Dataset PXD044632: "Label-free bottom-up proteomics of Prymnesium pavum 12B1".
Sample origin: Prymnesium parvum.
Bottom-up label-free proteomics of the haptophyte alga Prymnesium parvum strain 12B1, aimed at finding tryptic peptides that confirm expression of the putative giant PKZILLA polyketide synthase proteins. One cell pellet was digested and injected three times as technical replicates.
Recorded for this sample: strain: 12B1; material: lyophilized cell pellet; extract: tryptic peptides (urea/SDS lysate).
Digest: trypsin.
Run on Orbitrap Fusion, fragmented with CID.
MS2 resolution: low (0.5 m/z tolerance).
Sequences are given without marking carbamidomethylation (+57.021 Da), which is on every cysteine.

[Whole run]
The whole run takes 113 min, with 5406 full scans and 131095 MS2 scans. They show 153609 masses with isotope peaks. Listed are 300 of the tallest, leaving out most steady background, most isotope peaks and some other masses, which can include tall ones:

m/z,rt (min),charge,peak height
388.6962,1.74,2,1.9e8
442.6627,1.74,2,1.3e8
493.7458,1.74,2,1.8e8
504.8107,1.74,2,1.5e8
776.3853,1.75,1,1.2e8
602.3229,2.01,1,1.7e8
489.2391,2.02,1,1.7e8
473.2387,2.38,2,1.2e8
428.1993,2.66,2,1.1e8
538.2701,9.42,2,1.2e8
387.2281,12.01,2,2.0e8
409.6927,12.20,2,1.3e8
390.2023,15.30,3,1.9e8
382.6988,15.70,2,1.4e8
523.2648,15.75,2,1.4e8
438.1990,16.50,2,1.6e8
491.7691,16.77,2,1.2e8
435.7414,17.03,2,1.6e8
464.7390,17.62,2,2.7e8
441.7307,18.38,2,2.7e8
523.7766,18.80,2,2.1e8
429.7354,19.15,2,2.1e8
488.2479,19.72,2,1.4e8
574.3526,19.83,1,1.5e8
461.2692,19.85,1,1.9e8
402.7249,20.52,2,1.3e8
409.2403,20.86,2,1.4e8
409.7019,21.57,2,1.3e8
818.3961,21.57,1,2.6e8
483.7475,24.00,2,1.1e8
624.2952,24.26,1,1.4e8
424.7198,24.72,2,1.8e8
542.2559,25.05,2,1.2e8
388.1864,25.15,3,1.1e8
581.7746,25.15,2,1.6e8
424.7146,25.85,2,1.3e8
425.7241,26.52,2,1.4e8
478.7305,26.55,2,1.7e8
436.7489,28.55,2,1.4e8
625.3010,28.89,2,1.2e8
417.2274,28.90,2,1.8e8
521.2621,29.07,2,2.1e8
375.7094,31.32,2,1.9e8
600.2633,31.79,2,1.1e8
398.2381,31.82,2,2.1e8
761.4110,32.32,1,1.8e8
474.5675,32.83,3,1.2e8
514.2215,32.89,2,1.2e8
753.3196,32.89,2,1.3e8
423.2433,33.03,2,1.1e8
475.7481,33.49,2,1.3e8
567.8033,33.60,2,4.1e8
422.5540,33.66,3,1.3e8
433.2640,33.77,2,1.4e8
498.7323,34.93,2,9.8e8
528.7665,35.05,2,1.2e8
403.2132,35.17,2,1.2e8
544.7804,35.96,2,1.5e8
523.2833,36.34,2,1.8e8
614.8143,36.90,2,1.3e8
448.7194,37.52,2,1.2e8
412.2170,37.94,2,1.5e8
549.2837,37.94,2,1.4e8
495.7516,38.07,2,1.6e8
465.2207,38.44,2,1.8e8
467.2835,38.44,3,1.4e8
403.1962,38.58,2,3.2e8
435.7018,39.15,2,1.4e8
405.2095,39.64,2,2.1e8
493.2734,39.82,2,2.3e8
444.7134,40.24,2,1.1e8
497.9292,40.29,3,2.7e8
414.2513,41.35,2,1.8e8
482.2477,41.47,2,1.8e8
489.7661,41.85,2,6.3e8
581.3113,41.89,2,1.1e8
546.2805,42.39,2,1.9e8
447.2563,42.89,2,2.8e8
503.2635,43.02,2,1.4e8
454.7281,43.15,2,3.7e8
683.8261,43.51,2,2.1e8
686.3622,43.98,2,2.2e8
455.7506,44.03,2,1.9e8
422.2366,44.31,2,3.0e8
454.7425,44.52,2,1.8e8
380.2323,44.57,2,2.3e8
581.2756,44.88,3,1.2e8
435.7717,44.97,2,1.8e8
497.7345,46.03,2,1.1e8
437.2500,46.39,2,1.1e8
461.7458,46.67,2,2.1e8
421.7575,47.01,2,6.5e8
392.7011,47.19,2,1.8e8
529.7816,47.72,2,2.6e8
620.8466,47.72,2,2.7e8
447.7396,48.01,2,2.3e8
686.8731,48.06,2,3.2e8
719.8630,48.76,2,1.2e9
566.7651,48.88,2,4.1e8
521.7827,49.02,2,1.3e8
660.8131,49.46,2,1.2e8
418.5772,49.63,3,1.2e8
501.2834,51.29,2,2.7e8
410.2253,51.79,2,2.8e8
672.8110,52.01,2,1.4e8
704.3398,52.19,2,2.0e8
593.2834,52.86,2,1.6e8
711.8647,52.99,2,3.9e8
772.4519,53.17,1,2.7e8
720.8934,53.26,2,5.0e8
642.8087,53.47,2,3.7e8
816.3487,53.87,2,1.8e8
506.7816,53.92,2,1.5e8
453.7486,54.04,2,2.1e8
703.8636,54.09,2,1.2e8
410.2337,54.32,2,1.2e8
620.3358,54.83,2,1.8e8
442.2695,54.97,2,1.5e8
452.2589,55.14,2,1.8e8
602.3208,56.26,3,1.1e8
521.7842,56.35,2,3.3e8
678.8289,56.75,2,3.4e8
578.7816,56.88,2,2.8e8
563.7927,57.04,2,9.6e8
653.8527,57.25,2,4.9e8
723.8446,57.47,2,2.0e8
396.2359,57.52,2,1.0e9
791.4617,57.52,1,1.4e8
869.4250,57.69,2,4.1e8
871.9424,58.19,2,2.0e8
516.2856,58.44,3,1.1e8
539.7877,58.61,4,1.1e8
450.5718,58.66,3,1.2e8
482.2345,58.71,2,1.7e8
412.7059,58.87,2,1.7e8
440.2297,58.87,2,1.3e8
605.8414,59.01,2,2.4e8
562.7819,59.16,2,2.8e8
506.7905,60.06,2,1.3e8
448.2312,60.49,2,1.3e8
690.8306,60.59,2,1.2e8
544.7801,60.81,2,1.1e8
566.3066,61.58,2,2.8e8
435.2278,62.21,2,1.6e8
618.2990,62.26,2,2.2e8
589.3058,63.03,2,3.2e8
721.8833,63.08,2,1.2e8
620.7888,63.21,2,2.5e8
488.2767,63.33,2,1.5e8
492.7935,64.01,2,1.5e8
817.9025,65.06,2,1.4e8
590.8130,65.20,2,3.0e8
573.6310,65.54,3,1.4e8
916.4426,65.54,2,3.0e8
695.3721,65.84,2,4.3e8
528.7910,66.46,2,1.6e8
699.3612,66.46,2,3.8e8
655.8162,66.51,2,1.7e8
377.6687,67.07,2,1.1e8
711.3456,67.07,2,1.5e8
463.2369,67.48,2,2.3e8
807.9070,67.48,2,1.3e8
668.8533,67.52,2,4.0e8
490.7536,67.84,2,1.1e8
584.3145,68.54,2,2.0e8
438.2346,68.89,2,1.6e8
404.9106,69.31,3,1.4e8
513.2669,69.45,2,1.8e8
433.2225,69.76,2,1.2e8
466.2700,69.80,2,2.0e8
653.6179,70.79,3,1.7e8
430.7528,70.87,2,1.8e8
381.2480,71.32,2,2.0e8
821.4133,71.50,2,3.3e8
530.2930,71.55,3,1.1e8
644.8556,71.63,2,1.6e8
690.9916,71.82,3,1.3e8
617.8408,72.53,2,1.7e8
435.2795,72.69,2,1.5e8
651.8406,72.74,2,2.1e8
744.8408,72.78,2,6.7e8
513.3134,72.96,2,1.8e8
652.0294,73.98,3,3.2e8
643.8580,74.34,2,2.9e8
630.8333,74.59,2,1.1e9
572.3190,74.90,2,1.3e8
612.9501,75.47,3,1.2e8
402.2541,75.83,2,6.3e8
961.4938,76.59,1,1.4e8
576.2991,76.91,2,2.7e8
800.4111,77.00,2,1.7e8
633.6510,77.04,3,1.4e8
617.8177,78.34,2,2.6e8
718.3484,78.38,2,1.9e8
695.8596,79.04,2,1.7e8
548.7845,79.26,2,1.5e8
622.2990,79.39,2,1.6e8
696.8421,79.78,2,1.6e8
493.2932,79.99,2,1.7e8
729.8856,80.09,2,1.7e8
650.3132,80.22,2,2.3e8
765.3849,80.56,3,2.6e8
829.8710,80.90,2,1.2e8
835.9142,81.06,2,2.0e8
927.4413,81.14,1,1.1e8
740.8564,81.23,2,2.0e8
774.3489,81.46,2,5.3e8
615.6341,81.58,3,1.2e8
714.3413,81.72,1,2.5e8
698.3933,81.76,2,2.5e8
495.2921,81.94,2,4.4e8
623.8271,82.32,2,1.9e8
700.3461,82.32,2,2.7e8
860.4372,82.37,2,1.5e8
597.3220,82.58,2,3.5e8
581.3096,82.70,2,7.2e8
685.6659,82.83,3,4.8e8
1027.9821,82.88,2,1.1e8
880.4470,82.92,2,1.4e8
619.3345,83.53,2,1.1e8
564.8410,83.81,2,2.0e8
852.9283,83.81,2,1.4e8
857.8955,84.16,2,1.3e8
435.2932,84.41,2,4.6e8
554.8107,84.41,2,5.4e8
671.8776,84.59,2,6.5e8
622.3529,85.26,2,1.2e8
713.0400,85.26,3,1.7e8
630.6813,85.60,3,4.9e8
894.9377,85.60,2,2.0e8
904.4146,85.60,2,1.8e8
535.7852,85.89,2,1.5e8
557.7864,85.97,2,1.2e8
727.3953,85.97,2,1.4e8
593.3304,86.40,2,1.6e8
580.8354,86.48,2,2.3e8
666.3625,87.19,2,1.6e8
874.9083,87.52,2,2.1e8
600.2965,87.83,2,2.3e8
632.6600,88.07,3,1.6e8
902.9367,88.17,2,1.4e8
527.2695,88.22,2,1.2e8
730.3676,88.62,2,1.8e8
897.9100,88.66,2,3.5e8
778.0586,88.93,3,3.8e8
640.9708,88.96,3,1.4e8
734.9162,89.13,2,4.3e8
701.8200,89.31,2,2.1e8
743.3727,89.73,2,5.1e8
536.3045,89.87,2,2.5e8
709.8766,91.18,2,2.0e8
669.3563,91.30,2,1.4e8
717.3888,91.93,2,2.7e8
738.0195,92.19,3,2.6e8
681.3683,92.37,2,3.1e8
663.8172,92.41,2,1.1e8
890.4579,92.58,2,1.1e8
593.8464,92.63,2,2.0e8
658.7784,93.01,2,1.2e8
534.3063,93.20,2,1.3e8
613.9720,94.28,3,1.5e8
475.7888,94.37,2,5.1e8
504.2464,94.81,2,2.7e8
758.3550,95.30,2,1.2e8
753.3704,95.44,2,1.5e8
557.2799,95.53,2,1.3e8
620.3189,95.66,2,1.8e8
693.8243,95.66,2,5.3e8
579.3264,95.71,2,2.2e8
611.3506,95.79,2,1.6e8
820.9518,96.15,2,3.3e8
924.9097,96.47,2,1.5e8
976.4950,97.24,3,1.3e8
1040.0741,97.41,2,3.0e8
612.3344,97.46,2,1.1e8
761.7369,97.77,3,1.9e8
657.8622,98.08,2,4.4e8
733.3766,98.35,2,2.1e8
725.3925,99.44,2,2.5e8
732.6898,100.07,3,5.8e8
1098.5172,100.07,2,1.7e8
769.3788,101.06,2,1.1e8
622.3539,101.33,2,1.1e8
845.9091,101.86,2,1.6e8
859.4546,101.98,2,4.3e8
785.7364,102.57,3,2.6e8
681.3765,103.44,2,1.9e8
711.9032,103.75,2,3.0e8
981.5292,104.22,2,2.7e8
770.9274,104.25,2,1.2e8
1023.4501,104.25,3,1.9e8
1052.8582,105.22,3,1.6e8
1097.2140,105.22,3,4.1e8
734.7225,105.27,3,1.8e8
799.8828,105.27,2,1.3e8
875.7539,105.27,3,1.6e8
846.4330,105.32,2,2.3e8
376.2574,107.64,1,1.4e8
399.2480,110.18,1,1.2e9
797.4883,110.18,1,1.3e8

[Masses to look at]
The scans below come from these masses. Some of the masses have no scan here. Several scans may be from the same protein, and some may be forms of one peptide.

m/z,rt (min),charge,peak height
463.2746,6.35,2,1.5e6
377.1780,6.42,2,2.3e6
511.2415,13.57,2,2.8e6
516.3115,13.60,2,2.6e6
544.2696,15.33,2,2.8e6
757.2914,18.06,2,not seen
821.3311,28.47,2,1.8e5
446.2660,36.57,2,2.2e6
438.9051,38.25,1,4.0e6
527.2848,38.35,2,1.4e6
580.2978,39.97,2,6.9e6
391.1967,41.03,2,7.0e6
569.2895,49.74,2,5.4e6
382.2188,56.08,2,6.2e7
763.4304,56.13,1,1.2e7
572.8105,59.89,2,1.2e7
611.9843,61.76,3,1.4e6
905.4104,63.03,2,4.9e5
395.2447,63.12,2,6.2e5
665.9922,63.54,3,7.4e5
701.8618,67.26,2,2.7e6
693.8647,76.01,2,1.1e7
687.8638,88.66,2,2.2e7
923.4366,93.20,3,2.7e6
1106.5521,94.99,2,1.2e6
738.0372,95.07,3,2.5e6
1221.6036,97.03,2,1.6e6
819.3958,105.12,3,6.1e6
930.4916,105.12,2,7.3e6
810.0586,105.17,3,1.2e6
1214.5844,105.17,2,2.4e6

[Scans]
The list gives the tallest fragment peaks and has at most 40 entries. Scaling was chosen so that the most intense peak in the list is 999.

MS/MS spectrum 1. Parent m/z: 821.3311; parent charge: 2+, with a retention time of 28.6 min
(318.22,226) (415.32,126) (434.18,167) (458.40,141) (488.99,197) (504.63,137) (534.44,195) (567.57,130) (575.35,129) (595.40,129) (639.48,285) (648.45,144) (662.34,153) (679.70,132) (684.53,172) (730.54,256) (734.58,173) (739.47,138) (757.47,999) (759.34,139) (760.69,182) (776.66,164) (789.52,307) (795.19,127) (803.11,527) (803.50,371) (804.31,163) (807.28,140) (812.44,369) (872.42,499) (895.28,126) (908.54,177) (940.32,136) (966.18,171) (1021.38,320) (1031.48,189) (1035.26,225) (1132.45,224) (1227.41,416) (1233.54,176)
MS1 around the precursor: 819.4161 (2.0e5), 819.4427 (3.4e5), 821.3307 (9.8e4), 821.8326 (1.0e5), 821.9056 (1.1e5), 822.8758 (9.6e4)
Top hit: AEAGEYGGACTCPNGK
Chance of being right: 0.90
Runners-up: none found
Identified fragments: y(3) 318.22, y(4) 415.32, b(5) 458.40, y(5) 575.35, p-H2O++ 812.44, b(10) 966.18, y(10) 1021.38, b(12) 1227.41

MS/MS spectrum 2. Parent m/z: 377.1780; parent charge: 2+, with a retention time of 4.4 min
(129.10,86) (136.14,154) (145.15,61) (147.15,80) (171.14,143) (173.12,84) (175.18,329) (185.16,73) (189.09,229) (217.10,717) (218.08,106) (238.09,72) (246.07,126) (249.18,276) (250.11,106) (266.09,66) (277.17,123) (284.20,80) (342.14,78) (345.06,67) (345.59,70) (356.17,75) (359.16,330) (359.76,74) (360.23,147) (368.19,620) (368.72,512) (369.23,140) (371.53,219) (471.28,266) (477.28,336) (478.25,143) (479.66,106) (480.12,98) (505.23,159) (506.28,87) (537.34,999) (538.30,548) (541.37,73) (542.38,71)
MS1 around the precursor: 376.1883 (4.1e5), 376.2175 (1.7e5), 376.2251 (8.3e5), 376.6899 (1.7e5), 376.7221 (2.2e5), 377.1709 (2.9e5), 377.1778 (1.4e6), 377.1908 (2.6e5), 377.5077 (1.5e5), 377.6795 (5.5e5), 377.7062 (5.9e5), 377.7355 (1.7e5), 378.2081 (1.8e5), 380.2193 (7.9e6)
Top hit: no confident match

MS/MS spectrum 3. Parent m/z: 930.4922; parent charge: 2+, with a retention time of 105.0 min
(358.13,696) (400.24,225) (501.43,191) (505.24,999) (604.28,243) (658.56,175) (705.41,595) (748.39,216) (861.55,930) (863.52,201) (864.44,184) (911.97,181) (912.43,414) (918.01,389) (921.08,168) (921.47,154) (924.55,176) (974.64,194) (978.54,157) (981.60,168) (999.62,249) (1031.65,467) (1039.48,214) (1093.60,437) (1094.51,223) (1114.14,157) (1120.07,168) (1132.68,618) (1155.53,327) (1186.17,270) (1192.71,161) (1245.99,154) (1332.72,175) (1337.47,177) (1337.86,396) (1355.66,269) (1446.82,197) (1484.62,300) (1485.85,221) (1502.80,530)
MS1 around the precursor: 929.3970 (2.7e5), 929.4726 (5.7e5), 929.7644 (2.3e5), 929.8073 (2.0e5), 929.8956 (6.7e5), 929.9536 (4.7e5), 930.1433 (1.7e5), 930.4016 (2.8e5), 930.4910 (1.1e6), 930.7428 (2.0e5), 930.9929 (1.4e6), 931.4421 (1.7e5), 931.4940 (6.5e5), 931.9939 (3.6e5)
Top hit: GNLENSLTGLGVTVFPNK
Chance of being right: 0.99
Runners-up: none found
Identified fragments: y(3) 358.13, y(4) 505.24, y(5) 604.28, y(6) 705.41, y(8) 861.55, p-H2O++ 921.47, y(9) 974.64, b(10)-H2O 981.60, b(10) 999.62, y(10) 1031.65, b(11)-NH3 1039.48, y(11) 1132.68, b(12) 1155.53, y(13) 1332.72, b(14)-H2O 1337.86, b(14) 1355.66, y(14) 1446.82, b(15) 1502.80

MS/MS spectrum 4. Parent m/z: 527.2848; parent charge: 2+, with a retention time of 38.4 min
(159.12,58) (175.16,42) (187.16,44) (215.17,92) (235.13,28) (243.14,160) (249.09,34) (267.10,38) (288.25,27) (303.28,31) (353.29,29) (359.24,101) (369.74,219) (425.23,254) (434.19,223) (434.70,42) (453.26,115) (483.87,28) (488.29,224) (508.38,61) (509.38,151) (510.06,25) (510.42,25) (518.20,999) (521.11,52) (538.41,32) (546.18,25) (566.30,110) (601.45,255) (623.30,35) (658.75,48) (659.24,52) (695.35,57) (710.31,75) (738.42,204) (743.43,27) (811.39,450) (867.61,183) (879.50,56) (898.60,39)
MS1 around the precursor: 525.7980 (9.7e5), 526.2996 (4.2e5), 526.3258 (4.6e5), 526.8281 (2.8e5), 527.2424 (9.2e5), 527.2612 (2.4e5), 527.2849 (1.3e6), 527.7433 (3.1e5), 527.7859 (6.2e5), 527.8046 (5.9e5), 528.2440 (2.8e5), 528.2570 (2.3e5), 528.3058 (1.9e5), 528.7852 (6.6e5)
Top hit: SVEHLEALR
Chance of being right: 0.99
Runners-up: none found
Identified fragments: a(2) 159.12, y(1) 175.16, b(2) 187.16, y(3) 359.24, y(6)++ 369.74, a(4) or y(7)-H2O++ 425.23, y(7)++ 434.19, b(4) 453.26, y(8)++ 483.87, y(4) 488.29, p-H2O++ 518.20, a(5) 538.41, b(5) 566.30, y(5) 601.45, b(6) 695.35, y(6) 738.42, y(7) 867.61, b(8) 879.50

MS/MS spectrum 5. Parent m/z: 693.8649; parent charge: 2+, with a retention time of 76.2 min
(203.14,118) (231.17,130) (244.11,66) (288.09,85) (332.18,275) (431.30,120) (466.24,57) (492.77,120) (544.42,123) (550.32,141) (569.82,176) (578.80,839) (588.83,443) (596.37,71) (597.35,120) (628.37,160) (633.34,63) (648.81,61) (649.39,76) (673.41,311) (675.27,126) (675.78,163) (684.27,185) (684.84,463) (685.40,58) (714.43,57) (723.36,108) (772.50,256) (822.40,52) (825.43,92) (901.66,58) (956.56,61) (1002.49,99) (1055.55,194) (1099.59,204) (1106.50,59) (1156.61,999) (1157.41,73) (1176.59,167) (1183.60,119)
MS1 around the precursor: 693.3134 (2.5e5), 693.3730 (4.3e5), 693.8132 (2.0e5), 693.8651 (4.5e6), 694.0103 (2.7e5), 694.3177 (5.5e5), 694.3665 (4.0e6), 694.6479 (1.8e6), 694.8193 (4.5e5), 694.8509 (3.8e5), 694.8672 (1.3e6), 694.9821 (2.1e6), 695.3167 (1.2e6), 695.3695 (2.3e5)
Top hit: MVGPTEVELVGAGK
Chance of being right: 0.99
Runners-up: none found
Identified fragments: a(2) 203.14, b(2) 231.17, b(3) 288.09, y(4) 332.18, y(5) 431.30, y(10)-H2O++ 492.77, y(6) 544.42, y(11)++ 550.32, y(12)-H2O++ 569.82, y(12)++ 578.80, b(6)-H2O 597.35, y(13)++ 628.37, y(7) 673.41, p-H2O++ 684.84, b(7) 714.43, y(8) 772.50, b(8)-H2O 825.43, y(9) 901.66, b(9) 956.56, y(10) 1002.49, b(10) 1055.55, y(11) 1099.59, y(12) 1156.61, y(12) isotope 1157.41, b(12) 1183.60

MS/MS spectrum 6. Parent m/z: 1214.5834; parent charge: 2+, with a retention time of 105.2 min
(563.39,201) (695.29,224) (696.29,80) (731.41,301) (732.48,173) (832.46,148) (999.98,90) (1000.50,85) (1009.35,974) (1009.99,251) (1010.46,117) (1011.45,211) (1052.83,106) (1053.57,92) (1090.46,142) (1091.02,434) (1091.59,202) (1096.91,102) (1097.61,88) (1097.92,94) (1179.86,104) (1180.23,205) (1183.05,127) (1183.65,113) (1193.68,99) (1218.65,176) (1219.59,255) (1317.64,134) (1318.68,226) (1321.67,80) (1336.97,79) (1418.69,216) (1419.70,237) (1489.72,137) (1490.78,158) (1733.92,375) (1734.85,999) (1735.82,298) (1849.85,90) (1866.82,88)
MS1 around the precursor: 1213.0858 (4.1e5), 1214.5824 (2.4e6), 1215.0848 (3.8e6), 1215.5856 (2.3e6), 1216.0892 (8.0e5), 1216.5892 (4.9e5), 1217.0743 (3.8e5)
Top hit: FTYPADPFATVGAEETPAPVGYK
Chance of being right: 0.90
Runners-up: none found
Identified fragments: y(5) 563.39, b(6) 695.29, b(6) isotope 696.29, y(7) 731.41, y(7) isotope 732.48, y(8) 832.46, y(20)-H2O++ 999.98, y(20)++ 1009.35, b(9) 1010.46, y(10) 1090.46, y(21)++ 1091.02, y(12) 1218.65, y(13) 1317.64, y(14) 1418.69, y(14) isotope 1419.70, y(15) 1489.72, y(15) isotope 1490.78, y(17) 1733.92

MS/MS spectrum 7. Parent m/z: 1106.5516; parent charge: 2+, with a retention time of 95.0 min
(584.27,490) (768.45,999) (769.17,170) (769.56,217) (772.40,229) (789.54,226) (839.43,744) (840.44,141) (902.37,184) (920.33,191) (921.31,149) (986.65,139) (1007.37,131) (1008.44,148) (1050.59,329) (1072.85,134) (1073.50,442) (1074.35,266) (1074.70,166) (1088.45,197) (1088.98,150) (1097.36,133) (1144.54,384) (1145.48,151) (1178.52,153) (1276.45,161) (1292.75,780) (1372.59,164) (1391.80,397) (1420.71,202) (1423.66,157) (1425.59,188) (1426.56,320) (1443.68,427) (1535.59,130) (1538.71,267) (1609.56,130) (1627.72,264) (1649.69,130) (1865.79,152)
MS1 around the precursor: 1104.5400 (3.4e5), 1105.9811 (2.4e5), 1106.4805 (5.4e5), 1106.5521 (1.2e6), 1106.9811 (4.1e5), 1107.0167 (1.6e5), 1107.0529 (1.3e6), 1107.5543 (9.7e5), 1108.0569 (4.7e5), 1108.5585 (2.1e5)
Top hit: LMQEATFVNQNFSQQVLSK
Chance of being right: 0.90
Runners-up: none found
Identified fragments: y(7)-NH3 772.40, y(7) 789.54, b(8)-H2O 902.37, b(8) 920.33, y(9) 1050.59, p-H2O++ 1097.36, b(10)-H2O 1144.54, b(10)-H2O isotope 1145.48, y(10) 1178.52, b(11) 1276.45, y(11) 1292.75, y(12) 1391.80, b(12) 1423.66, y(13) 1538.71, b(16) 1865.79

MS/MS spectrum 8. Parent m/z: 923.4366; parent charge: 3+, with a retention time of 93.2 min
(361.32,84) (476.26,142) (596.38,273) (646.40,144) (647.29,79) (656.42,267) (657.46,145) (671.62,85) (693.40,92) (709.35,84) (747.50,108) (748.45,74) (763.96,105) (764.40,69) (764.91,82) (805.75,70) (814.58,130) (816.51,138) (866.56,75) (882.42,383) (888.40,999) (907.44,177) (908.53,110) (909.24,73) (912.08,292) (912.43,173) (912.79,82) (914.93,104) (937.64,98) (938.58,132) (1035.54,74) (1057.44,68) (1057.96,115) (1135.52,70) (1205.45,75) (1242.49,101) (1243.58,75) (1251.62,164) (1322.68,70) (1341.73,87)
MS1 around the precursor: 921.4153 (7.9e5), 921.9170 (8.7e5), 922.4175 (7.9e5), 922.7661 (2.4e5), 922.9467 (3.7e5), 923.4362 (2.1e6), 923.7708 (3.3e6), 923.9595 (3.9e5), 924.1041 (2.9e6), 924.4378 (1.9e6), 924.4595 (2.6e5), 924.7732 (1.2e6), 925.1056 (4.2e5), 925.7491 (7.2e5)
Top hit: unidentified

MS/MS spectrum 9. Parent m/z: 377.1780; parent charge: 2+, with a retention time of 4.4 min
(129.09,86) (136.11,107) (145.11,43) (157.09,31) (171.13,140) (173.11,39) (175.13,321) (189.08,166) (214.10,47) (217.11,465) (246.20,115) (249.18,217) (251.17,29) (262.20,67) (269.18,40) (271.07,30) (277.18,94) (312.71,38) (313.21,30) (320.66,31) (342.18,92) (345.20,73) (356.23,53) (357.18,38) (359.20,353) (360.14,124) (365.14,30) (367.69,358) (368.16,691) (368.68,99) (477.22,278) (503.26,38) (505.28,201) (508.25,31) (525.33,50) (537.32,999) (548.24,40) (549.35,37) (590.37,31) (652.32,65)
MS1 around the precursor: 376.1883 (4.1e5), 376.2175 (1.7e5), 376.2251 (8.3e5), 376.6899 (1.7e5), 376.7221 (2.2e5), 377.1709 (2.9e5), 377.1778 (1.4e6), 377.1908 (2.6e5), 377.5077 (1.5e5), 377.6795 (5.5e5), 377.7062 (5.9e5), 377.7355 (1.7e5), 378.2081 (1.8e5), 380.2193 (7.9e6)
Top hit: TFGDSAR
Chance of being right: 0.50
Runners-up: something else (0.50)
Identified fragments: y(1)-H2O 157.09, y(1) 175.13, y(2) 246.20, b(2) 249.18, p-H2O++ 368.16, y(5) 505.28, b(5) 508.25, y(6) 652.32

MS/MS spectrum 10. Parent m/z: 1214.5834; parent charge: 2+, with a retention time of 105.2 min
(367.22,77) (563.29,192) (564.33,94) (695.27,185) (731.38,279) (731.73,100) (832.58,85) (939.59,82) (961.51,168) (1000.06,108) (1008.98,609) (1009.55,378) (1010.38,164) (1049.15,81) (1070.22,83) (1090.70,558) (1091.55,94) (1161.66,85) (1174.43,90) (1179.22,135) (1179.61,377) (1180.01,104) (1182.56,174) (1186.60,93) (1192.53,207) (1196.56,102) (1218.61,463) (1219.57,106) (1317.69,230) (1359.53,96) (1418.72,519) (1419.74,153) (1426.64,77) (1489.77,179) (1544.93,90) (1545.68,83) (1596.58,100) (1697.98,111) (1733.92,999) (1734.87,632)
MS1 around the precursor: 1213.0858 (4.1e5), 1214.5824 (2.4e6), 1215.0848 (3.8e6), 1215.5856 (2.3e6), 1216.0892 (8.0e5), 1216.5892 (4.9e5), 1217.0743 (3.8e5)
Same precursor as scan 6 and at about the same time. Recurring here: scan 6's y(7), y(8), y(12), y(13), y(14), y(15), y(17) and y(20)++.
Top hit: FTYPADPFATVGAEETPAPVGYK
Chance of being right: 0.99
Runners-up: none found
Identified fragments: y(3) 367.22, y(5) 563.29, y(5) isotope 564.33, b(6) 695.27, y(7) 731.38, y(8) 832.58, b(8) 939.59, y(9) 961.51, y(20)-H2O++ 1000.06, y(20)++ 1008.98, y(10) or y(21)++ 1090.70, y(11) 1161.66, a(11) 1182.56, b(11)-H2O 1192.53, y(12) 1218.61, y(12) isotope 1219.57, y(13) 1317.69, y(14) 1418.72, y(14) isotope 1419.74, y(15) 1489.77, y(17) 1733.92, y(17) isotope 1734.87

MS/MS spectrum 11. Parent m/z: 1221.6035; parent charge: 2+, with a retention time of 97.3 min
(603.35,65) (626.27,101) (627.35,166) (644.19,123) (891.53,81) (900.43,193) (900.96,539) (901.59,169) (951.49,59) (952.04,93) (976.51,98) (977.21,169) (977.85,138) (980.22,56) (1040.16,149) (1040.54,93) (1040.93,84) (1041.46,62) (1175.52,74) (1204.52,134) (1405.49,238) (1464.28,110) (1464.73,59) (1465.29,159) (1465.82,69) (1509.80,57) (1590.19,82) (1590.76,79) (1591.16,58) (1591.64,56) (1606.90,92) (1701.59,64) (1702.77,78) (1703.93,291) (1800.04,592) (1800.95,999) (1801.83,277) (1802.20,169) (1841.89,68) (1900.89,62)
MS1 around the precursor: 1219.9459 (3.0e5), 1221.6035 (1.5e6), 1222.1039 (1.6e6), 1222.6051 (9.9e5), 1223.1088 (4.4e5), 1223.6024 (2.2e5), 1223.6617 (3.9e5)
Top hit: not identified

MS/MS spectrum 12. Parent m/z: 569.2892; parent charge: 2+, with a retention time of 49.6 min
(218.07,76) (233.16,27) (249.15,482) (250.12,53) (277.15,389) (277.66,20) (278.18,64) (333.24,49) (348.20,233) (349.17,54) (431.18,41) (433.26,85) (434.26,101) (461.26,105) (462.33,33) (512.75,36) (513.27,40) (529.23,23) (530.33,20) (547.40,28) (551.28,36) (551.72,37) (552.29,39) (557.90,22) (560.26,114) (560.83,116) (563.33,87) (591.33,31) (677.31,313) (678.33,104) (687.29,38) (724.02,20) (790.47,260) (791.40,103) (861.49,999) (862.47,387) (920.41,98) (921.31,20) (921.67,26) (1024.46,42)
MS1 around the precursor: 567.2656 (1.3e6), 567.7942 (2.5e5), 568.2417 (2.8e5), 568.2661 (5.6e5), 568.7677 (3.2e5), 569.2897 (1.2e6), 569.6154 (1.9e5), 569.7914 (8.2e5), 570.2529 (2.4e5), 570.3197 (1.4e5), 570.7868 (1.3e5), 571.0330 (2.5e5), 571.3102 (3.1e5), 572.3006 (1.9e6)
Top hit: LYALNETDAK
Chance of being right: 0.99
Runners-up: none found
Identified fragments: y(2) 218.07, a(2) 249.15, b(2) 277.15, y(3) 333.24, b(3) 348.20, y(8)++ 431.18, a(4) 433.26, y(4) 434.26, b(4) 461.26, b(4) isotope 462.33, y(9)++ 512.75, a(5) 547.40, p-H2O++ 560.26, y(5) 563.33, y(6) 677.31, y(6) isotope 678.33, b(6)-NH3 687.29, y(7) 790.47, y(7) isotope 791.40, y(8) 861.49, y(8) isotope 862.47, b(8) 920.41, b(8) isotope 921.31, y(9) 1024.46

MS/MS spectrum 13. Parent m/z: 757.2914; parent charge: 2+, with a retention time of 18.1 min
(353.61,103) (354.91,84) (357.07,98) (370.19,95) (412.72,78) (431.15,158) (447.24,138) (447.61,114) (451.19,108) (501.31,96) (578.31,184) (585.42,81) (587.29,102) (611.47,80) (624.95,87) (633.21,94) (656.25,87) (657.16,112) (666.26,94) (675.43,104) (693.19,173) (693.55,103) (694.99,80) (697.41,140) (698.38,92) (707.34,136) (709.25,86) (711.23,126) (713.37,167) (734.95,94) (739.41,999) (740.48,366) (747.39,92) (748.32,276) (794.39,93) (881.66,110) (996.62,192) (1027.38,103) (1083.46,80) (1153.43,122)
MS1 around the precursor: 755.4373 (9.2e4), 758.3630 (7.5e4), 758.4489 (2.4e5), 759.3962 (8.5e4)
Top hit: DSNNSDSSEMSNAR
Chance of being right: 0.99
Runners-up: none found
Identified fragments: b(4) 431.15, y(4) 447.24, y(5) 578.31, b(6) 633.21, y(12)++ 656.25, y(6) 707.34, p-H2O++ 748.32, y(7) 794.39, y(10) 1083.46

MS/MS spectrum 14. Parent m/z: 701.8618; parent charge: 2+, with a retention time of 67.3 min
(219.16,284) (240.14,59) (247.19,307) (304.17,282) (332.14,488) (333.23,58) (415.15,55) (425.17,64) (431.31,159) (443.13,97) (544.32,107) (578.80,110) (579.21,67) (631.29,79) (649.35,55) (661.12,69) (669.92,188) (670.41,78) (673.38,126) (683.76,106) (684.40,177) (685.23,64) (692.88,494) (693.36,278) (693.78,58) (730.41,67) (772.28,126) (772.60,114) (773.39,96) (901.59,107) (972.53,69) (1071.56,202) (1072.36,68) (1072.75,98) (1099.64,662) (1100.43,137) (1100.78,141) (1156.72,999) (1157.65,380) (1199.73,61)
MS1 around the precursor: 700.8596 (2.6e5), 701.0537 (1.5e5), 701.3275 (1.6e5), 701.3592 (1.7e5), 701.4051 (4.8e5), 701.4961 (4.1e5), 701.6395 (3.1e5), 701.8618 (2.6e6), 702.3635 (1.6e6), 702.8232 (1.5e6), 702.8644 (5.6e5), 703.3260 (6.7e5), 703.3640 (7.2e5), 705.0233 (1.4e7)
Against scan 5, this peptide measures about 15.99 Da heavier. The peaks in common include that scan's y(5), y(6), y(7), y(8), y(9), y(11), y(12) and y(12)++. Shifted by that mass: that scan's b(2) to 247.19, b(3) to 304.17, b(7) to 730.41, b(9) to 972.53, b(10) to 1071.56.
Top hit: M[Oxidation]VGPTEVELVGAGK
Chance of being right: 0.99
Runners-up: none found
Identified fragments: a(2) 219.16, b(2) 247.19, b(3) 304.17, y(4) 332.14, y(5) 431.31, y(6) 544.32, y(12)++ 578.80, b(6) 631.29, y(7) 673.38, p-H2O++ 692.88, b(7) 730.41, y(8) 772.60, y(9) 901.59, b(9) 972.53, b(10) 1071.56, b(10) isotope 1072.36, y(11) 1099.64, y(12) 1156.72, y(12) isotope 1157.65, b(12) 1199.73

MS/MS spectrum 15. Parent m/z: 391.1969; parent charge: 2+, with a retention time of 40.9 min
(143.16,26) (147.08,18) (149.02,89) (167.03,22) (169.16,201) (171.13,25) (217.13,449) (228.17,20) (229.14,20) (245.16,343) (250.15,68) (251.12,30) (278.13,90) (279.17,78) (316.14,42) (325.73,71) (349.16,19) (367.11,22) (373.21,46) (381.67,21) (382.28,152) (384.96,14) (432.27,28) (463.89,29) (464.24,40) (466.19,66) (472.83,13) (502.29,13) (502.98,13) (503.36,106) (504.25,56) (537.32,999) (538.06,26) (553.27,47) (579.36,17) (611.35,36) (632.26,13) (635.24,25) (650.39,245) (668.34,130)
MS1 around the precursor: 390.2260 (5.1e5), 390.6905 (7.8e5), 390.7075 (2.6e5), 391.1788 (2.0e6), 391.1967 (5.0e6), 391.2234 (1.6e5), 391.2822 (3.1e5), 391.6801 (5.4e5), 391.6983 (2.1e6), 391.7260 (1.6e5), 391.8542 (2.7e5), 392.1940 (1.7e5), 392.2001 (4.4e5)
Top hit: IMAGFDK
Chance of being right: 0.99
Runners-up: none found
Identified fragments: a(2) 217.13, b(2) 245.16, b(3) 316.14, b(4) 373.21, p-H2O++ 382.28, y(4) 466.19, b(5)-H2O 502.29, y(5) 537.32, b(6) 635.24, y(6)-H2O 650.39, y(6) 668.34

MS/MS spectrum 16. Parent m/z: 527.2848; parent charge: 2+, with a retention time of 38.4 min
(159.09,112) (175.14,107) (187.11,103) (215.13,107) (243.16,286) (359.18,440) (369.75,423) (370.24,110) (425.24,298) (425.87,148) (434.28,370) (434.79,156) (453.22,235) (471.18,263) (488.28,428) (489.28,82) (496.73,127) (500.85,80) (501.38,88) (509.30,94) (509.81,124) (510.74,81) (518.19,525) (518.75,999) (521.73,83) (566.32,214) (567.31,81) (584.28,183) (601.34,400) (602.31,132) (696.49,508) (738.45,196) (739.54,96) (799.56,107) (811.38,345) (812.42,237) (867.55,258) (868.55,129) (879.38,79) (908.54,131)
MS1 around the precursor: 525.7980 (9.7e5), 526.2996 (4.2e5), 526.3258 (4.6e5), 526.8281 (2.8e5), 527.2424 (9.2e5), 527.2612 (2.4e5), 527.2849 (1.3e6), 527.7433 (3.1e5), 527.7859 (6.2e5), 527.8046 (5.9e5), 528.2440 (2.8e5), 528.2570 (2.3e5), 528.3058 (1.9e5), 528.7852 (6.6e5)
Same precursor as scan 4 and at about the same time. Shared peaks include scan 4's y(1), y(3), y(4), y(5), y(6), y(6)++, y(7) and y(7)++.
Top hit: SVEHLEALR
Chance of being right: 0.99
Runners-up: none found
Identified fragments: a(2) 159.09, y(1) 175.14, b(2) 187.11, y(3) 359.18, y(6)++ 369.75, a(4) or y(7)-H2O++ 425.24, y(7)++ 434.28, b(4) 453.22, y(4) 488.28, y(4) isotope 489.28, p-H2O++ 518.75, b(5) 566.32, b(5) isotope 567.31, y(5) 601.34, y(5) isotope 602.31, y(6) 738.45, y(6) isotope 739.54, y(7) 867.55, y(7) isotope 868.55, b(8) 879.38

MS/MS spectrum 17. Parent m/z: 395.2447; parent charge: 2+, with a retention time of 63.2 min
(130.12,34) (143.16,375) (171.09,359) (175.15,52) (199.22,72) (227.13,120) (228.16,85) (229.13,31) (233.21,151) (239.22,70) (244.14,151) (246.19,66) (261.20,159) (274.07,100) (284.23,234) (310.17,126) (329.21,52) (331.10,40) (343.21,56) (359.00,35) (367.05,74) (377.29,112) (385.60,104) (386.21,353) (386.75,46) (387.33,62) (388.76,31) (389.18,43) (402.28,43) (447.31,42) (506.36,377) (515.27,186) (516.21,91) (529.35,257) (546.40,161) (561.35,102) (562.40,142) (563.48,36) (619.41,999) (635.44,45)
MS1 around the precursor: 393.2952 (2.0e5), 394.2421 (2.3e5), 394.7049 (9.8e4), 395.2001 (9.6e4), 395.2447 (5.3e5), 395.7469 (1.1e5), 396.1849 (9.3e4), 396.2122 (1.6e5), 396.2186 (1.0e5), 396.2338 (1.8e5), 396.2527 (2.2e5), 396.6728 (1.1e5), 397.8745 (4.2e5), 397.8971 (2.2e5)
Top hit: GLLYVPK
Chance of being right: 0.99
Runners-up: none found
Identified fragments: y(1)-NH3 130.12, a(2) 143.16, b(2) 171.09, y(2)-NH3 227.13, y(2) 244.14, b(3) 284.23, y(5)++ 310.17, y(3) 343.21, p-H2O++ 386.21, b(4) 447.31, y(4) 506.36, b(5) 546.40, y(5) 619.41

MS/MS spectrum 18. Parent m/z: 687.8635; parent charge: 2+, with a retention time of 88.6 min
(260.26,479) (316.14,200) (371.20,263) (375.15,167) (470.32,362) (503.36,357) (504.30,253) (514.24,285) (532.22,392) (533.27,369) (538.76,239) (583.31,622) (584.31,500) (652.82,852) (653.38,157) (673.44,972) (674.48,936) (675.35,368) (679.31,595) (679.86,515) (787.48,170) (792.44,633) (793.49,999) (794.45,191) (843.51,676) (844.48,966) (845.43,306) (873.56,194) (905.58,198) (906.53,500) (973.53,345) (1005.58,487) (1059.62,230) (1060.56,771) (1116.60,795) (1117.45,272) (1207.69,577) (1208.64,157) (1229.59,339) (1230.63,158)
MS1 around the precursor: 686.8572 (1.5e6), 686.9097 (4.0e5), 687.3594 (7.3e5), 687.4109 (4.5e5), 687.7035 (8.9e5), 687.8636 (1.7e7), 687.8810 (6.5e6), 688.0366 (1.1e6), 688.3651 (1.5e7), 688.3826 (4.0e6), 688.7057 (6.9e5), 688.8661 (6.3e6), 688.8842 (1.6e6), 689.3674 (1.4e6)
Top hit: APFSEGLGLQDIK
Chance of being right: 0.99
Runners-up: none found
Identified fragments: y(2) 260.26, b(3) 316.14, y(3) or a(4) 375.15, y(4) 503.36, b(5)-H2O 514.24, b(5) 532.22, y(6) 673.44, y(8) 843.51, y(10) 1059.62

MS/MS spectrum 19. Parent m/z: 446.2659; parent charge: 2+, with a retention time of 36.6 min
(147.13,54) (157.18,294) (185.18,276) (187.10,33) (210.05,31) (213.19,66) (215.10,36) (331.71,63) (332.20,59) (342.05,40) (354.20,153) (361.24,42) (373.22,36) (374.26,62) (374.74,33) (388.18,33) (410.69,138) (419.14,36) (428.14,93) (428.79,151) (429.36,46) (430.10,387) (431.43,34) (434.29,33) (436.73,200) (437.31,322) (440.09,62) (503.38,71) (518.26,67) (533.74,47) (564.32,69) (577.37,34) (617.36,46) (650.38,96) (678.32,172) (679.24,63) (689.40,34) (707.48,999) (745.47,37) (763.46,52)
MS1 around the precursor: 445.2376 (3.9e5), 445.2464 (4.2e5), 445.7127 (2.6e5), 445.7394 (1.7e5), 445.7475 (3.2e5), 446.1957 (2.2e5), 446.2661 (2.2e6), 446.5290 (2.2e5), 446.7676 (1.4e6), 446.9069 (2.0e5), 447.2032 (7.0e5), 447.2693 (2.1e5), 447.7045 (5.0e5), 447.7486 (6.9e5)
Top hit: ALGFEVKK
Chance of being right: 0.99
Runners-up: none found
Identified fragments: y(1) 147.13, a(2) 157.18, b(2) 185.18, y(6)++ 354.20, a(4) 361.24, y(3) 374.26, y(7)++ 410.69, p-H2O++ 437.31, y(4) 503.38, b(5) 518.26, b(6) 617.36, y(5) 650.38, y(6)-H2O 689.40, y(6) 707.48, b(7) 745.47

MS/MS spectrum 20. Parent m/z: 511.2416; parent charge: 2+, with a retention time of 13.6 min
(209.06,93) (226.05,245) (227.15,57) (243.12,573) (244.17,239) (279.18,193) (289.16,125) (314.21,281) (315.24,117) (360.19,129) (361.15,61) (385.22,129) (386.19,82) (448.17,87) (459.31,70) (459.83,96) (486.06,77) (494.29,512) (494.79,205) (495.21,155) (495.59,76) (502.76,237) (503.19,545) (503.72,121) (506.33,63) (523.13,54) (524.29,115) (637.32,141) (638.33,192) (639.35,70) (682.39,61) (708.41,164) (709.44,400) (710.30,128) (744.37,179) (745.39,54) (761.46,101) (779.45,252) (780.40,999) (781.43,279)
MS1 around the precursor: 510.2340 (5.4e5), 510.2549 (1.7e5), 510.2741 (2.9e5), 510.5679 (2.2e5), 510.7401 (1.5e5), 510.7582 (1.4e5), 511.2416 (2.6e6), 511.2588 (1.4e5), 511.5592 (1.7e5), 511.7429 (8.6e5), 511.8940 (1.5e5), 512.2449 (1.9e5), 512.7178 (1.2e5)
Top hit: NQAANYANR
Chance of being right: 0.99
Runners-up: none found
Identified fragments: b(2)-NH3 226.05, b(2) 243.12, y(2) 289.16, b(3) 314.21, y(3) 360.19, b(4) 385.22, p-NH3++ 503.19, y(4)-NH3 506.33, y(5) 637.32, y(6) 708.41, y(7) 779.45

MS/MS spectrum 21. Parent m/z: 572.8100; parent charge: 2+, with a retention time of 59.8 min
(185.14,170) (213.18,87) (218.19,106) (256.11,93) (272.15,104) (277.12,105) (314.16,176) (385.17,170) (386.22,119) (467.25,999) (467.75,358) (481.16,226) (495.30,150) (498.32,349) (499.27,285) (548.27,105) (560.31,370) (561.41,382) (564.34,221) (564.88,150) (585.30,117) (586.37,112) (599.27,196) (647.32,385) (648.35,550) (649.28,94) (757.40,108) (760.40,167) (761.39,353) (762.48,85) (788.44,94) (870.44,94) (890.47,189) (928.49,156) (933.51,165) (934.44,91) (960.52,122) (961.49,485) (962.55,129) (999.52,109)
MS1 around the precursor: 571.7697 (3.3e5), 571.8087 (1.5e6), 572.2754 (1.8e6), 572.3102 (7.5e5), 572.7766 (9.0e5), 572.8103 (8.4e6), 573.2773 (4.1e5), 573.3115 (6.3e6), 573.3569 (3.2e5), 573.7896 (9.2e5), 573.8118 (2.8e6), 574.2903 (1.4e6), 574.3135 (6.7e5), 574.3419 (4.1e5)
Top hit: ALAELSGDGIAK
Chance of being right: 0.99
Runners-up: none found
Identified fragments: b(2) 185.14, y(2) 218.19, b(3) 256.11, y(3)-NH3 314.16, b(4) 385.17, b(5) 498.32, y(6) 560.31, b(6) 585.30, y(7) 647.32, b(8) 757.40, y(8) 760.40, y(10) 960.52

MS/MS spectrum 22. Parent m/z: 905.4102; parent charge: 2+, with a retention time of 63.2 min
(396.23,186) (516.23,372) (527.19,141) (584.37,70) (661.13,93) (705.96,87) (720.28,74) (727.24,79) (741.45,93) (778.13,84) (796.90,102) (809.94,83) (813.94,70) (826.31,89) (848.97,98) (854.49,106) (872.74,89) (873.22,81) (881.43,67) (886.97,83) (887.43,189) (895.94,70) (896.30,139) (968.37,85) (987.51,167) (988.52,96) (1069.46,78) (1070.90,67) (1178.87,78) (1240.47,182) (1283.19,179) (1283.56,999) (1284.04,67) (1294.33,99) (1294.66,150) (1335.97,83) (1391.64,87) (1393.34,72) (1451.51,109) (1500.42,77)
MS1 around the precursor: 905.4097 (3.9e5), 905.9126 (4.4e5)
Top hit: EGVQLPGSADDGPAPEDR
Chance of being right: 0.60
Runners-up: something else (0.40)
Identified fragments: b(4)-H2O 396.23, y(4) 516.23, b(5) 527.19, y(7) 741.45, p-H2O++ 896.30, b(11) 1069.46, y(13) 1283.56, b(14) 1294.66, b(15) 1391.64

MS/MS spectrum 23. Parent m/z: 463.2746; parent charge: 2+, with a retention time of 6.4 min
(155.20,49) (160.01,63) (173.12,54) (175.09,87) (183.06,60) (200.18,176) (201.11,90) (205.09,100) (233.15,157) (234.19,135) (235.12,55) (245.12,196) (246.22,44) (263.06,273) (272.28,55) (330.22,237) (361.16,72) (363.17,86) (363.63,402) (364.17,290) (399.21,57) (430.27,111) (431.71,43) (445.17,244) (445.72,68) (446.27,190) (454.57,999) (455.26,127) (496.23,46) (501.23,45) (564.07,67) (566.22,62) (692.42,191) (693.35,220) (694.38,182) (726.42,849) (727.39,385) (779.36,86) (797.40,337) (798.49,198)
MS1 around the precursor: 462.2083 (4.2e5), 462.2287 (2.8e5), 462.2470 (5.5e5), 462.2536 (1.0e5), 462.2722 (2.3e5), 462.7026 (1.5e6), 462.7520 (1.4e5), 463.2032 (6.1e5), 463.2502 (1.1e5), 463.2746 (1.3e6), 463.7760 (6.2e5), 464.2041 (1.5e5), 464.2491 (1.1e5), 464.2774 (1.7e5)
Top hit: KAPQAPVSK
Chance of being right: 0.99
Runners-up: none found
Identified fragments: b(2)-NH3 183.06, b(2) 200.18, y(2) 234.19, y(7)++ 363.63, y(8)++ 399.21, y(4) 430.27, p-H2O++ 454.57, b(5) 496.23, y(5) 501.23, b(7) 692.42, y(7) 726.42, y(7) isotope 727.39, b(8) 779.36, y(8) 797.40, y(8) isotope 798.49

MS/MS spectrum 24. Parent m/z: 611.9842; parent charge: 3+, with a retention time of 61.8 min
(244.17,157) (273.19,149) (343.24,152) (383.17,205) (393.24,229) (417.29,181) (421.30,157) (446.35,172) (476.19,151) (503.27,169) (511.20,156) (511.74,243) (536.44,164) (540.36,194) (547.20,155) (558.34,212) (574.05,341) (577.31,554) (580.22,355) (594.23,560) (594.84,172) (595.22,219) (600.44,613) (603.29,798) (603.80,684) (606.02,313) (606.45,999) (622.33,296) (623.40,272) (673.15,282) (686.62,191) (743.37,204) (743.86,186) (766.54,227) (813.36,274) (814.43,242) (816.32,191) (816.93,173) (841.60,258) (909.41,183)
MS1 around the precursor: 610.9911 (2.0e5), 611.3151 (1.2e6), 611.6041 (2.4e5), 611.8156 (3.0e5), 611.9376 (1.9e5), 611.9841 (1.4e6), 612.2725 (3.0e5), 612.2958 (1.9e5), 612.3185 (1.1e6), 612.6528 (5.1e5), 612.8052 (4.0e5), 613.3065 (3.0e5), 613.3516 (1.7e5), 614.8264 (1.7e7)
Top hit: DSFNHVILGTQSYKPK
Chance of being right: 0.90
Runners-up: none found
Identified fragments: y(2) 244.17, y(9)++ 511.74, y(15)+++ 574.05, p-H2O+++ 606.02, y(5) 622.33, y(13)++ 743.37, b(7) 813.36, y(14)++ 816.32

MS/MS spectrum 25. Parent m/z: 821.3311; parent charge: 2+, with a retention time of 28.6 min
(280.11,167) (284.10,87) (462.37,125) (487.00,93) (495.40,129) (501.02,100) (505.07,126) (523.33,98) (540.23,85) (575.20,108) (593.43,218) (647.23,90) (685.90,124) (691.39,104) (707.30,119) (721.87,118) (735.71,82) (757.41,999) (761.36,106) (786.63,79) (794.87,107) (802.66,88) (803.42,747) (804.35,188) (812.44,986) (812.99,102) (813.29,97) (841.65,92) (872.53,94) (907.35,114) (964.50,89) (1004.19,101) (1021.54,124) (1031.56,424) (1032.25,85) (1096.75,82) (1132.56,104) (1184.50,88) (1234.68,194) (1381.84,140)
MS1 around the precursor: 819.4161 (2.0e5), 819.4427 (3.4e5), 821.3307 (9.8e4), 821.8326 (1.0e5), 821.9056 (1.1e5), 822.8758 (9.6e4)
Top hit: AEAGEYGGACTCPNGK
Chance of being right: 0.90
Runners-up: none found
Identified fragments: y(5) 575.20, y(13)++ 685.90, a(8) 707.30, p-H2O++ 812.44, y(8) 907.35, y(9) 964.50, y(10) 1021.54, y(11) 1184.50

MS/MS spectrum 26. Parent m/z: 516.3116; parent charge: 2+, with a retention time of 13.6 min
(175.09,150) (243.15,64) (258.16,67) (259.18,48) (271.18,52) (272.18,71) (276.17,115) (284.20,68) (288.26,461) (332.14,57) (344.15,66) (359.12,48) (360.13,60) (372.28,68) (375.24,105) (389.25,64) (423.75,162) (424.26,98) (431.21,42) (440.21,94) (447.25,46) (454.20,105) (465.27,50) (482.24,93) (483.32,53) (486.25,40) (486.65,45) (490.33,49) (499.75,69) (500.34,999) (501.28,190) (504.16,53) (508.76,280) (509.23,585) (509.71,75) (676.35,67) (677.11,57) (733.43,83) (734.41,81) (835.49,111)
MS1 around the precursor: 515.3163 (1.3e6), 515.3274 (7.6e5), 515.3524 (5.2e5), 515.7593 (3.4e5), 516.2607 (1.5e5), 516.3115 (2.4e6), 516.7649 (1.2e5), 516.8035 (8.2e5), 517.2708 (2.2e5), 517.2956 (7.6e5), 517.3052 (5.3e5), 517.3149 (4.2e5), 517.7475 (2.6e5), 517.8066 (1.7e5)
Top hit: not identified

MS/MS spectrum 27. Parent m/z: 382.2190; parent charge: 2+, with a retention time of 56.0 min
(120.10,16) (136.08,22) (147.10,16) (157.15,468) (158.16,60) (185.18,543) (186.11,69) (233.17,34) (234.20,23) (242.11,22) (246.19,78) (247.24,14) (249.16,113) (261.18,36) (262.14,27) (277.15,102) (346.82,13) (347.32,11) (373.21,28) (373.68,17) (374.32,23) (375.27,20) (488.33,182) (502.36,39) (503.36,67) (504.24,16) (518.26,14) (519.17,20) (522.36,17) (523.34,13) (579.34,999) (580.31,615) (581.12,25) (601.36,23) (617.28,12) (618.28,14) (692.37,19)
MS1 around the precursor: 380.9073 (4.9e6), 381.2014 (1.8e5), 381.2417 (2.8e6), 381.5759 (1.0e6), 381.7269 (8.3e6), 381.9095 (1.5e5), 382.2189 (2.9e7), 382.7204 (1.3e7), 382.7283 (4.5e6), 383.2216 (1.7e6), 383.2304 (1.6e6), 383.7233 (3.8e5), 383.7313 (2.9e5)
Against scan 19, this peptide measures about 128.09 Da lighter. Shared peaks include that scan's b(2), b(5) and y(1). Shifted by that mass: that scan's y(3) to 246.19 (y(2) here), y(6) to 579.34 (y(5) here).
Top hit: ALGFEVK
Chance of being right: 0.99
Runners-up: none found
Identified fragments: Imm-F 120.10, y(1) 147.10, a(2) 157.15, b(2) 185.18, b(3) 242.11, y(2) 246.19, p-H2O++ 373.21, b(5) 518.26, y(5) 579.34

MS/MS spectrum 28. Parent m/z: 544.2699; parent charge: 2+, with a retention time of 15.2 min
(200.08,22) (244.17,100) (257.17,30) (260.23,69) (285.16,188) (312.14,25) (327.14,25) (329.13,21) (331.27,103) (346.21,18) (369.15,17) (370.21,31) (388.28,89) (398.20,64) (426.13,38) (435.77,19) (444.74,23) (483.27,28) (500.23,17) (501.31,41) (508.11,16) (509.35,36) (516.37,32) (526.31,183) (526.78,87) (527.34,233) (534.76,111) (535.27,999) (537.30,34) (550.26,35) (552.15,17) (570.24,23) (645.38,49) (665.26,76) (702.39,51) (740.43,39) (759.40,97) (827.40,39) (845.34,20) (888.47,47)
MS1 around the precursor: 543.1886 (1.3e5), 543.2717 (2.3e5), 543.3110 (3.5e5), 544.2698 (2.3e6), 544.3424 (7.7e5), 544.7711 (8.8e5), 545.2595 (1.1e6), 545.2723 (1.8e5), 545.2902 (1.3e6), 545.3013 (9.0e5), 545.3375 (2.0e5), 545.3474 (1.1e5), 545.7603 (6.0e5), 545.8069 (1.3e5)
Top hit: QAEGGGSIGSPK
Chance of being right: 0.99
Runners-up: none found
Identified fragments: b(2) 200.08, y(2) 244.17, b(3)-NH3 312.14, b(3) 329.13, y(3) 331.27, b(4)-NH3 369.15, y(4)-H2O 370.21, y(4) 388.28, b(5)-NH3 426.13, y(10)++ 444.74, b(6) 500.23, y(5) 501.31, p-H2O++ 535.27, b(7)-NH3 570.24, y(7) 645.38, y(8) 702.39, b(9)-NH3 740.43, y(9) 759.40, b(10)-NH3 827.40, y(10) 888.47

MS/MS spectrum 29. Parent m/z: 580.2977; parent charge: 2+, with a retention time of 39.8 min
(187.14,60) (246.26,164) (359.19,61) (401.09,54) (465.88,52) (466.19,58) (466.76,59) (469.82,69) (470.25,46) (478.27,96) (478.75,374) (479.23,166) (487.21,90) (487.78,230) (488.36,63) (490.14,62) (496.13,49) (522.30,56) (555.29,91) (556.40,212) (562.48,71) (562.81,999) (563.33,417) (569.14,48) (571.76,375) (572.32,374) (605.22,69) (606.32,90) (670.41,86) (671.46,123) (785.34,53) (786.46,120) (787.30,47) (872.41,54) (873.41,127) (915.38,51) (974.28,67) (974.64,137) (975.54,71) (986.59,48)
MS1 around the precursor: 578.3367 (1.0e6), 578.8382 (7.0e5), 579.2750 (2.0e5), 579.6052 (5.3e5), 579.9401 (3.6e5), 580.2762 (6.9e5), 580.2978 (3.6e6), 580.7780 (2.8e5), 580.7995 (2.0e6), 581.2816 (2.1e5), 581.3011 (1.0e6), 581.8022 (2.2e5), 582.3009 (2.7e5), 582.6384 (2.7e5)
Top hit: VSTSDDPVIAR
Chance of being right: 0.99
Runners-up: none found
Identified fragments: b(2) 187.14, y(2) 246.26, y(3) 359.19, y(9)-H2O++ 478.27, y(9)++ 487.21, b(5) 490.14, y(5) 555.29, p-H2O++ 571.76, b(6) 605.22, y(6) 670.41, y(7) 785.34, y(8) 872.41

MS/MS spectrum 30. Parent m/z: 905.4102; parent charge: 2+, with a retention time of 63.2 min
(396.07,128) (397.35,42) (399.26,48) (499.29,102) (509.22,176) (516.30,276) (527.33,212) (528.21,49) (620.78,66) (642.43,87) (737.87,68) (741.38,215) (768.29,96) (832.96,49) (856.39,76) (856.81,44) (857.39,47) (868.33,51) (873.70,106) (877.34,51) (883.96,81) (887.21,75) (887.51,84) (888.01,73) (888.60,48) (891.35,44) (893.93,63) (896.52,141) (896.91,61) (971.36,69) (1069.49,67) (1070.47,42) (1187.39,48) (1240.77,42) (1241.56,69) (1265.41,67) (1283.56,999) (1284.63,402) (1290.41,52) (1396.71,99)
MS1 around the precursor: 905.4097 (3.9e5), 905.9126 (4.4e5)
Top hit: EGVQLPGSADDGPAPEDR
Chance of being right: 0.90
Runners-up: none found
Identified fragments: b(4)-H2O 396.07, a(5) 499.29, b(5)-H2O 509.22, y(4) 516.30, b(5) 527.33, b(5) isotope 528.21, y(13)++ 642.43, y(7) 741.38, b(8) 768.29, y(8) 856.39, p-H2O++ 896.52, y(9) 971.36, b(11) 1069.49, b(11) isotope 1070.47, y(13) 1283.56, y(13) isotope 1284.63, y(14) 1396.71

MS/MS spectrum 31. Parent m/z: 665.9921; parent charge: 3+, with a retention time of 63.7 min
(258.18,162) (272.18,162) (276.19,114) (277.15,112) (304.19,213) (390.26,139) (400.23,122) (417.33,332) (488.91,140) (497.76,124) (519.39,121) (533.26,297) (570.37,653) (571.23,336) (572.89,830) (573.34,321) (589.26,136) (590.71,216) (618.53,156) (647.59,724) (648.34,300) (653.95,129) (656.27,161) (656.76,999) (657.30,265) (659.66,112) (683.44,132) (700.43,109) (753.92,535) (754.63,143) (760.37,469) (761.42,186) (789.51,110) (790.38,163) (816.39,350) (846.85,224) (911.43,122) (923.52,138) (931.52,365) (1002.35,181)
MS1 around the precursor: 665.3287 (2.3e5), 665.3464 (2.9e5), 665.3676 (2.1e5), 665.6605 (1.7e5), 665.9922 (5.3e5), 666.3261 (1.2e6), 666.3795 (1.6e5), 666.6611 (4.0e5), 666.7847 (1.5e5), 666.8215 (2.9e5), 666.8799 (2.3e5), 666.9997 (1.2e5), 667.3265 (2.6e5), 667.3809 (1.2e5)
Top hit: SLASHVAAGEAADGDQVLER
Chance of being right: 0.90
Runners-up: none found
Identified fragments: b(3) 272.18, y(2) 304.19, y(3)-NH3 400.23, y(3) 417.33, b(11)-H2O++ 488.91, b(11)++ 497.76, b(12)++ 533.26, b(13)++ 590.71, b(7)-H2O 648.34, b(17)++ 790.38, y(7) 816.39, b(18)++ 846.85, b(19)++ 911.43, b(10) 923.52, y(8) 931.52, y(9) 1002.35

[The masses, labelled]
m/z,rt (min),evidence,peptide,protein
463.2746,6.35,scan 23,KAPQAPVSK,Eukaryotic translation initiation factor 3 subunit D (A0AB34K1L3)
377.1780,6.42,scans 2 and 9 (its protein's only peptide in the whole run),TFGDSAR (only a guess),"Cyclic nucleotide-binding domain-containing protein (A0AB34JMM2), if the peptide is right (rests on one peptide)"
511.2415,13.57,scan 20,NQAANYANR,Eukaryotic translation initiation factor 3 subunit D (A0AB34K1L3)
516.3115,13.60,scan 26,unknown,-
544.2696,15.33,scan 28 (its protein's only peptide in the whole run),QAEGGGSIGSPK,PS II complex 12 kDa extrinsic protein (A0AB34K5Z2) (rests on one peptide)
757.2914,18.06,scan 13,DSNNSDSSEMSNAR,Uncharacterized protein (A0AB34JPV1)
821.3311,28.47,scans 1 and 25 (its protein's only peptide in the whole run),AEAGEYGGACTCPNGK,Uncharacterized protein (A0AB34IV94) (rests on one peptide)
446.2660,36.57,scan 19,ALGFEVKK,EF-hand domain-containing protein (A0AB34JUZ8)
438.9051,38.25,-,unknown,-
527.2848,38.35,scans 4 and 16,SVEHLEALR,Uncharacterized protein (A0AB34JPV1)
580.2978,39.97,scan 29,VSTSDDPVIAR,Eukaryotic translation initiation factor 3 subunit D (A0AB34K1L3)
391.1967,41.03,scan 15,IMAGFDK,Dihydrolipoyl dehydrogenase (A0AB34IQE0)
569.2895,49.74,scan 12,LYALNETDAK,Eukaryotic translation initiation factor 3 subunit D (A0AB34K1L3)
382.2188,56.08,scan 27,ALGFEVK,EF-hand domain-containing protein (A0AB34JUZ8)
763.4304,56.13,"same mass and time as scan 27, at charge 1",ALGFEVK,EF-hand domain-containing protein (A0AB34JUZ8)
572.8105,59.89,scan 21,ALAELSGDGIAK,Dihydrolipoyl dehydrogenase (A0AB34IQE0)
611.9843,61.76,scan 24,DSFNHVILGTQSYKPK,Eukaryotic translation initiation factor 3 subunit D (A0AB34K1L3)
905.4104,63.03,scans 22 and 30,EGVQLPGSADDGPAPEDR,Histidine kinase/HSP90-like ATPase domain-containing protein (A0AB34J7F5)
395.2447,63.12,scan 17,GLLYVPK,Histidine kinase/HSP90-like ATPase domain-containing protein (A0AB34J7F5)
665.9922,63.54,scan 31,SLASHVAAGEAADGDQVLER,Histidine kinase/HSP90-like ATPase domain-containing protein (A0AB34J7F5)
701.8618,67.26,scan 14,M[Oxidation]VGPTEVELVGAGK,Dihydrolipoyl dehydrogenase (A0AB34IQE0)
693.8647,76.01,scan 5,MVGPTEVELVGAGK,Dihydrolipoyl dehydrogenase (A0AB34IQE0)
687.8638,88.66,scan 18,APFSEGLGLQDIK,Dihydrolipoyl dehydrogenase (A0AB34IQE0)
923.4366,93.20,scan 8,unknown,-
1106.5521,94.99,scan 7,LMQEATFVNQNFSQQVLSK,Eukaryotic translation initiation factor 3 subunit D (A0AB34K1L3)
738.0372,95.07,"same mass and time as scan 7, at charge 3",LMQEATFVNQNFSQQVLSK,Eukaryotic translation initiation factor 3 subunit D (A0AB34K1L3)
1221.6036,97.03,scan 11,unknown,-
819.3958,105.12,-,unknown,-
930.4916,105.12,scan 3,GNLENSLTGLGVTVFPNK,Dihydrolipoyl dehydrogenase (A0AB34IQE0)
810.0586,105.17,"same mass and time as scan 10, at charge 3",FTYPADPFATVGAEETPAPVGYK,Eukaryotic translation initiation factor 3 subunit D (A0AB34K1L3)
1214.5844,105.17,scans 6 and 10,FTYPADPFATVGAEETPAPVGYK,Eukaryotic translation initiation factor 3 subunit D (A0AB34K1L3)

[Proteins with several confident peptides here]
- Scans 3, 5, 14, 15, 18 and 21: 5 peptides of Dihydrolipoyl dehydrogenase (AB1Y20_010686, A0AB34IQE0). These scans cover residues 136-153, 156-169, 245-251, 316-328 and 448-459 of its 526 residues.
- Scans 4, 13 and 16: 2 peptides of Uncharacterized protein (AB1Y20_018065, A0AB34JPV1). These scans cover residues 259-267 and 520-533 of its 590 residues.
- Scans 6, 7, 10, 12, 20, 23, 24 and 29: 7 peptides of Eukaryotic translation initiation factor 3 subunit D (AB1Y20_009702, A0AB34K1L3). These scans cover residues 132-140, 144-152, 231-241, 320-338, 345-367, 412-421 and 478-493 of its 561 residues.
- Scans 17, 30 and 31: 3 peptides of Histidine kinase/HSP90-like ATPase domain-containing protein (AB1Y20_004188, A0AB34J7F5). These scans cover residues 300-306, 509-526 and 606-625 of its 671 residues. Scan 22 may belong here too.
- Scans 19 and 27: 2 peptides of EF-hand domain-containing protein (AB1Y20_020399, A0AB34JUZ8). These scans cover residues 81-88 of its 205 residues.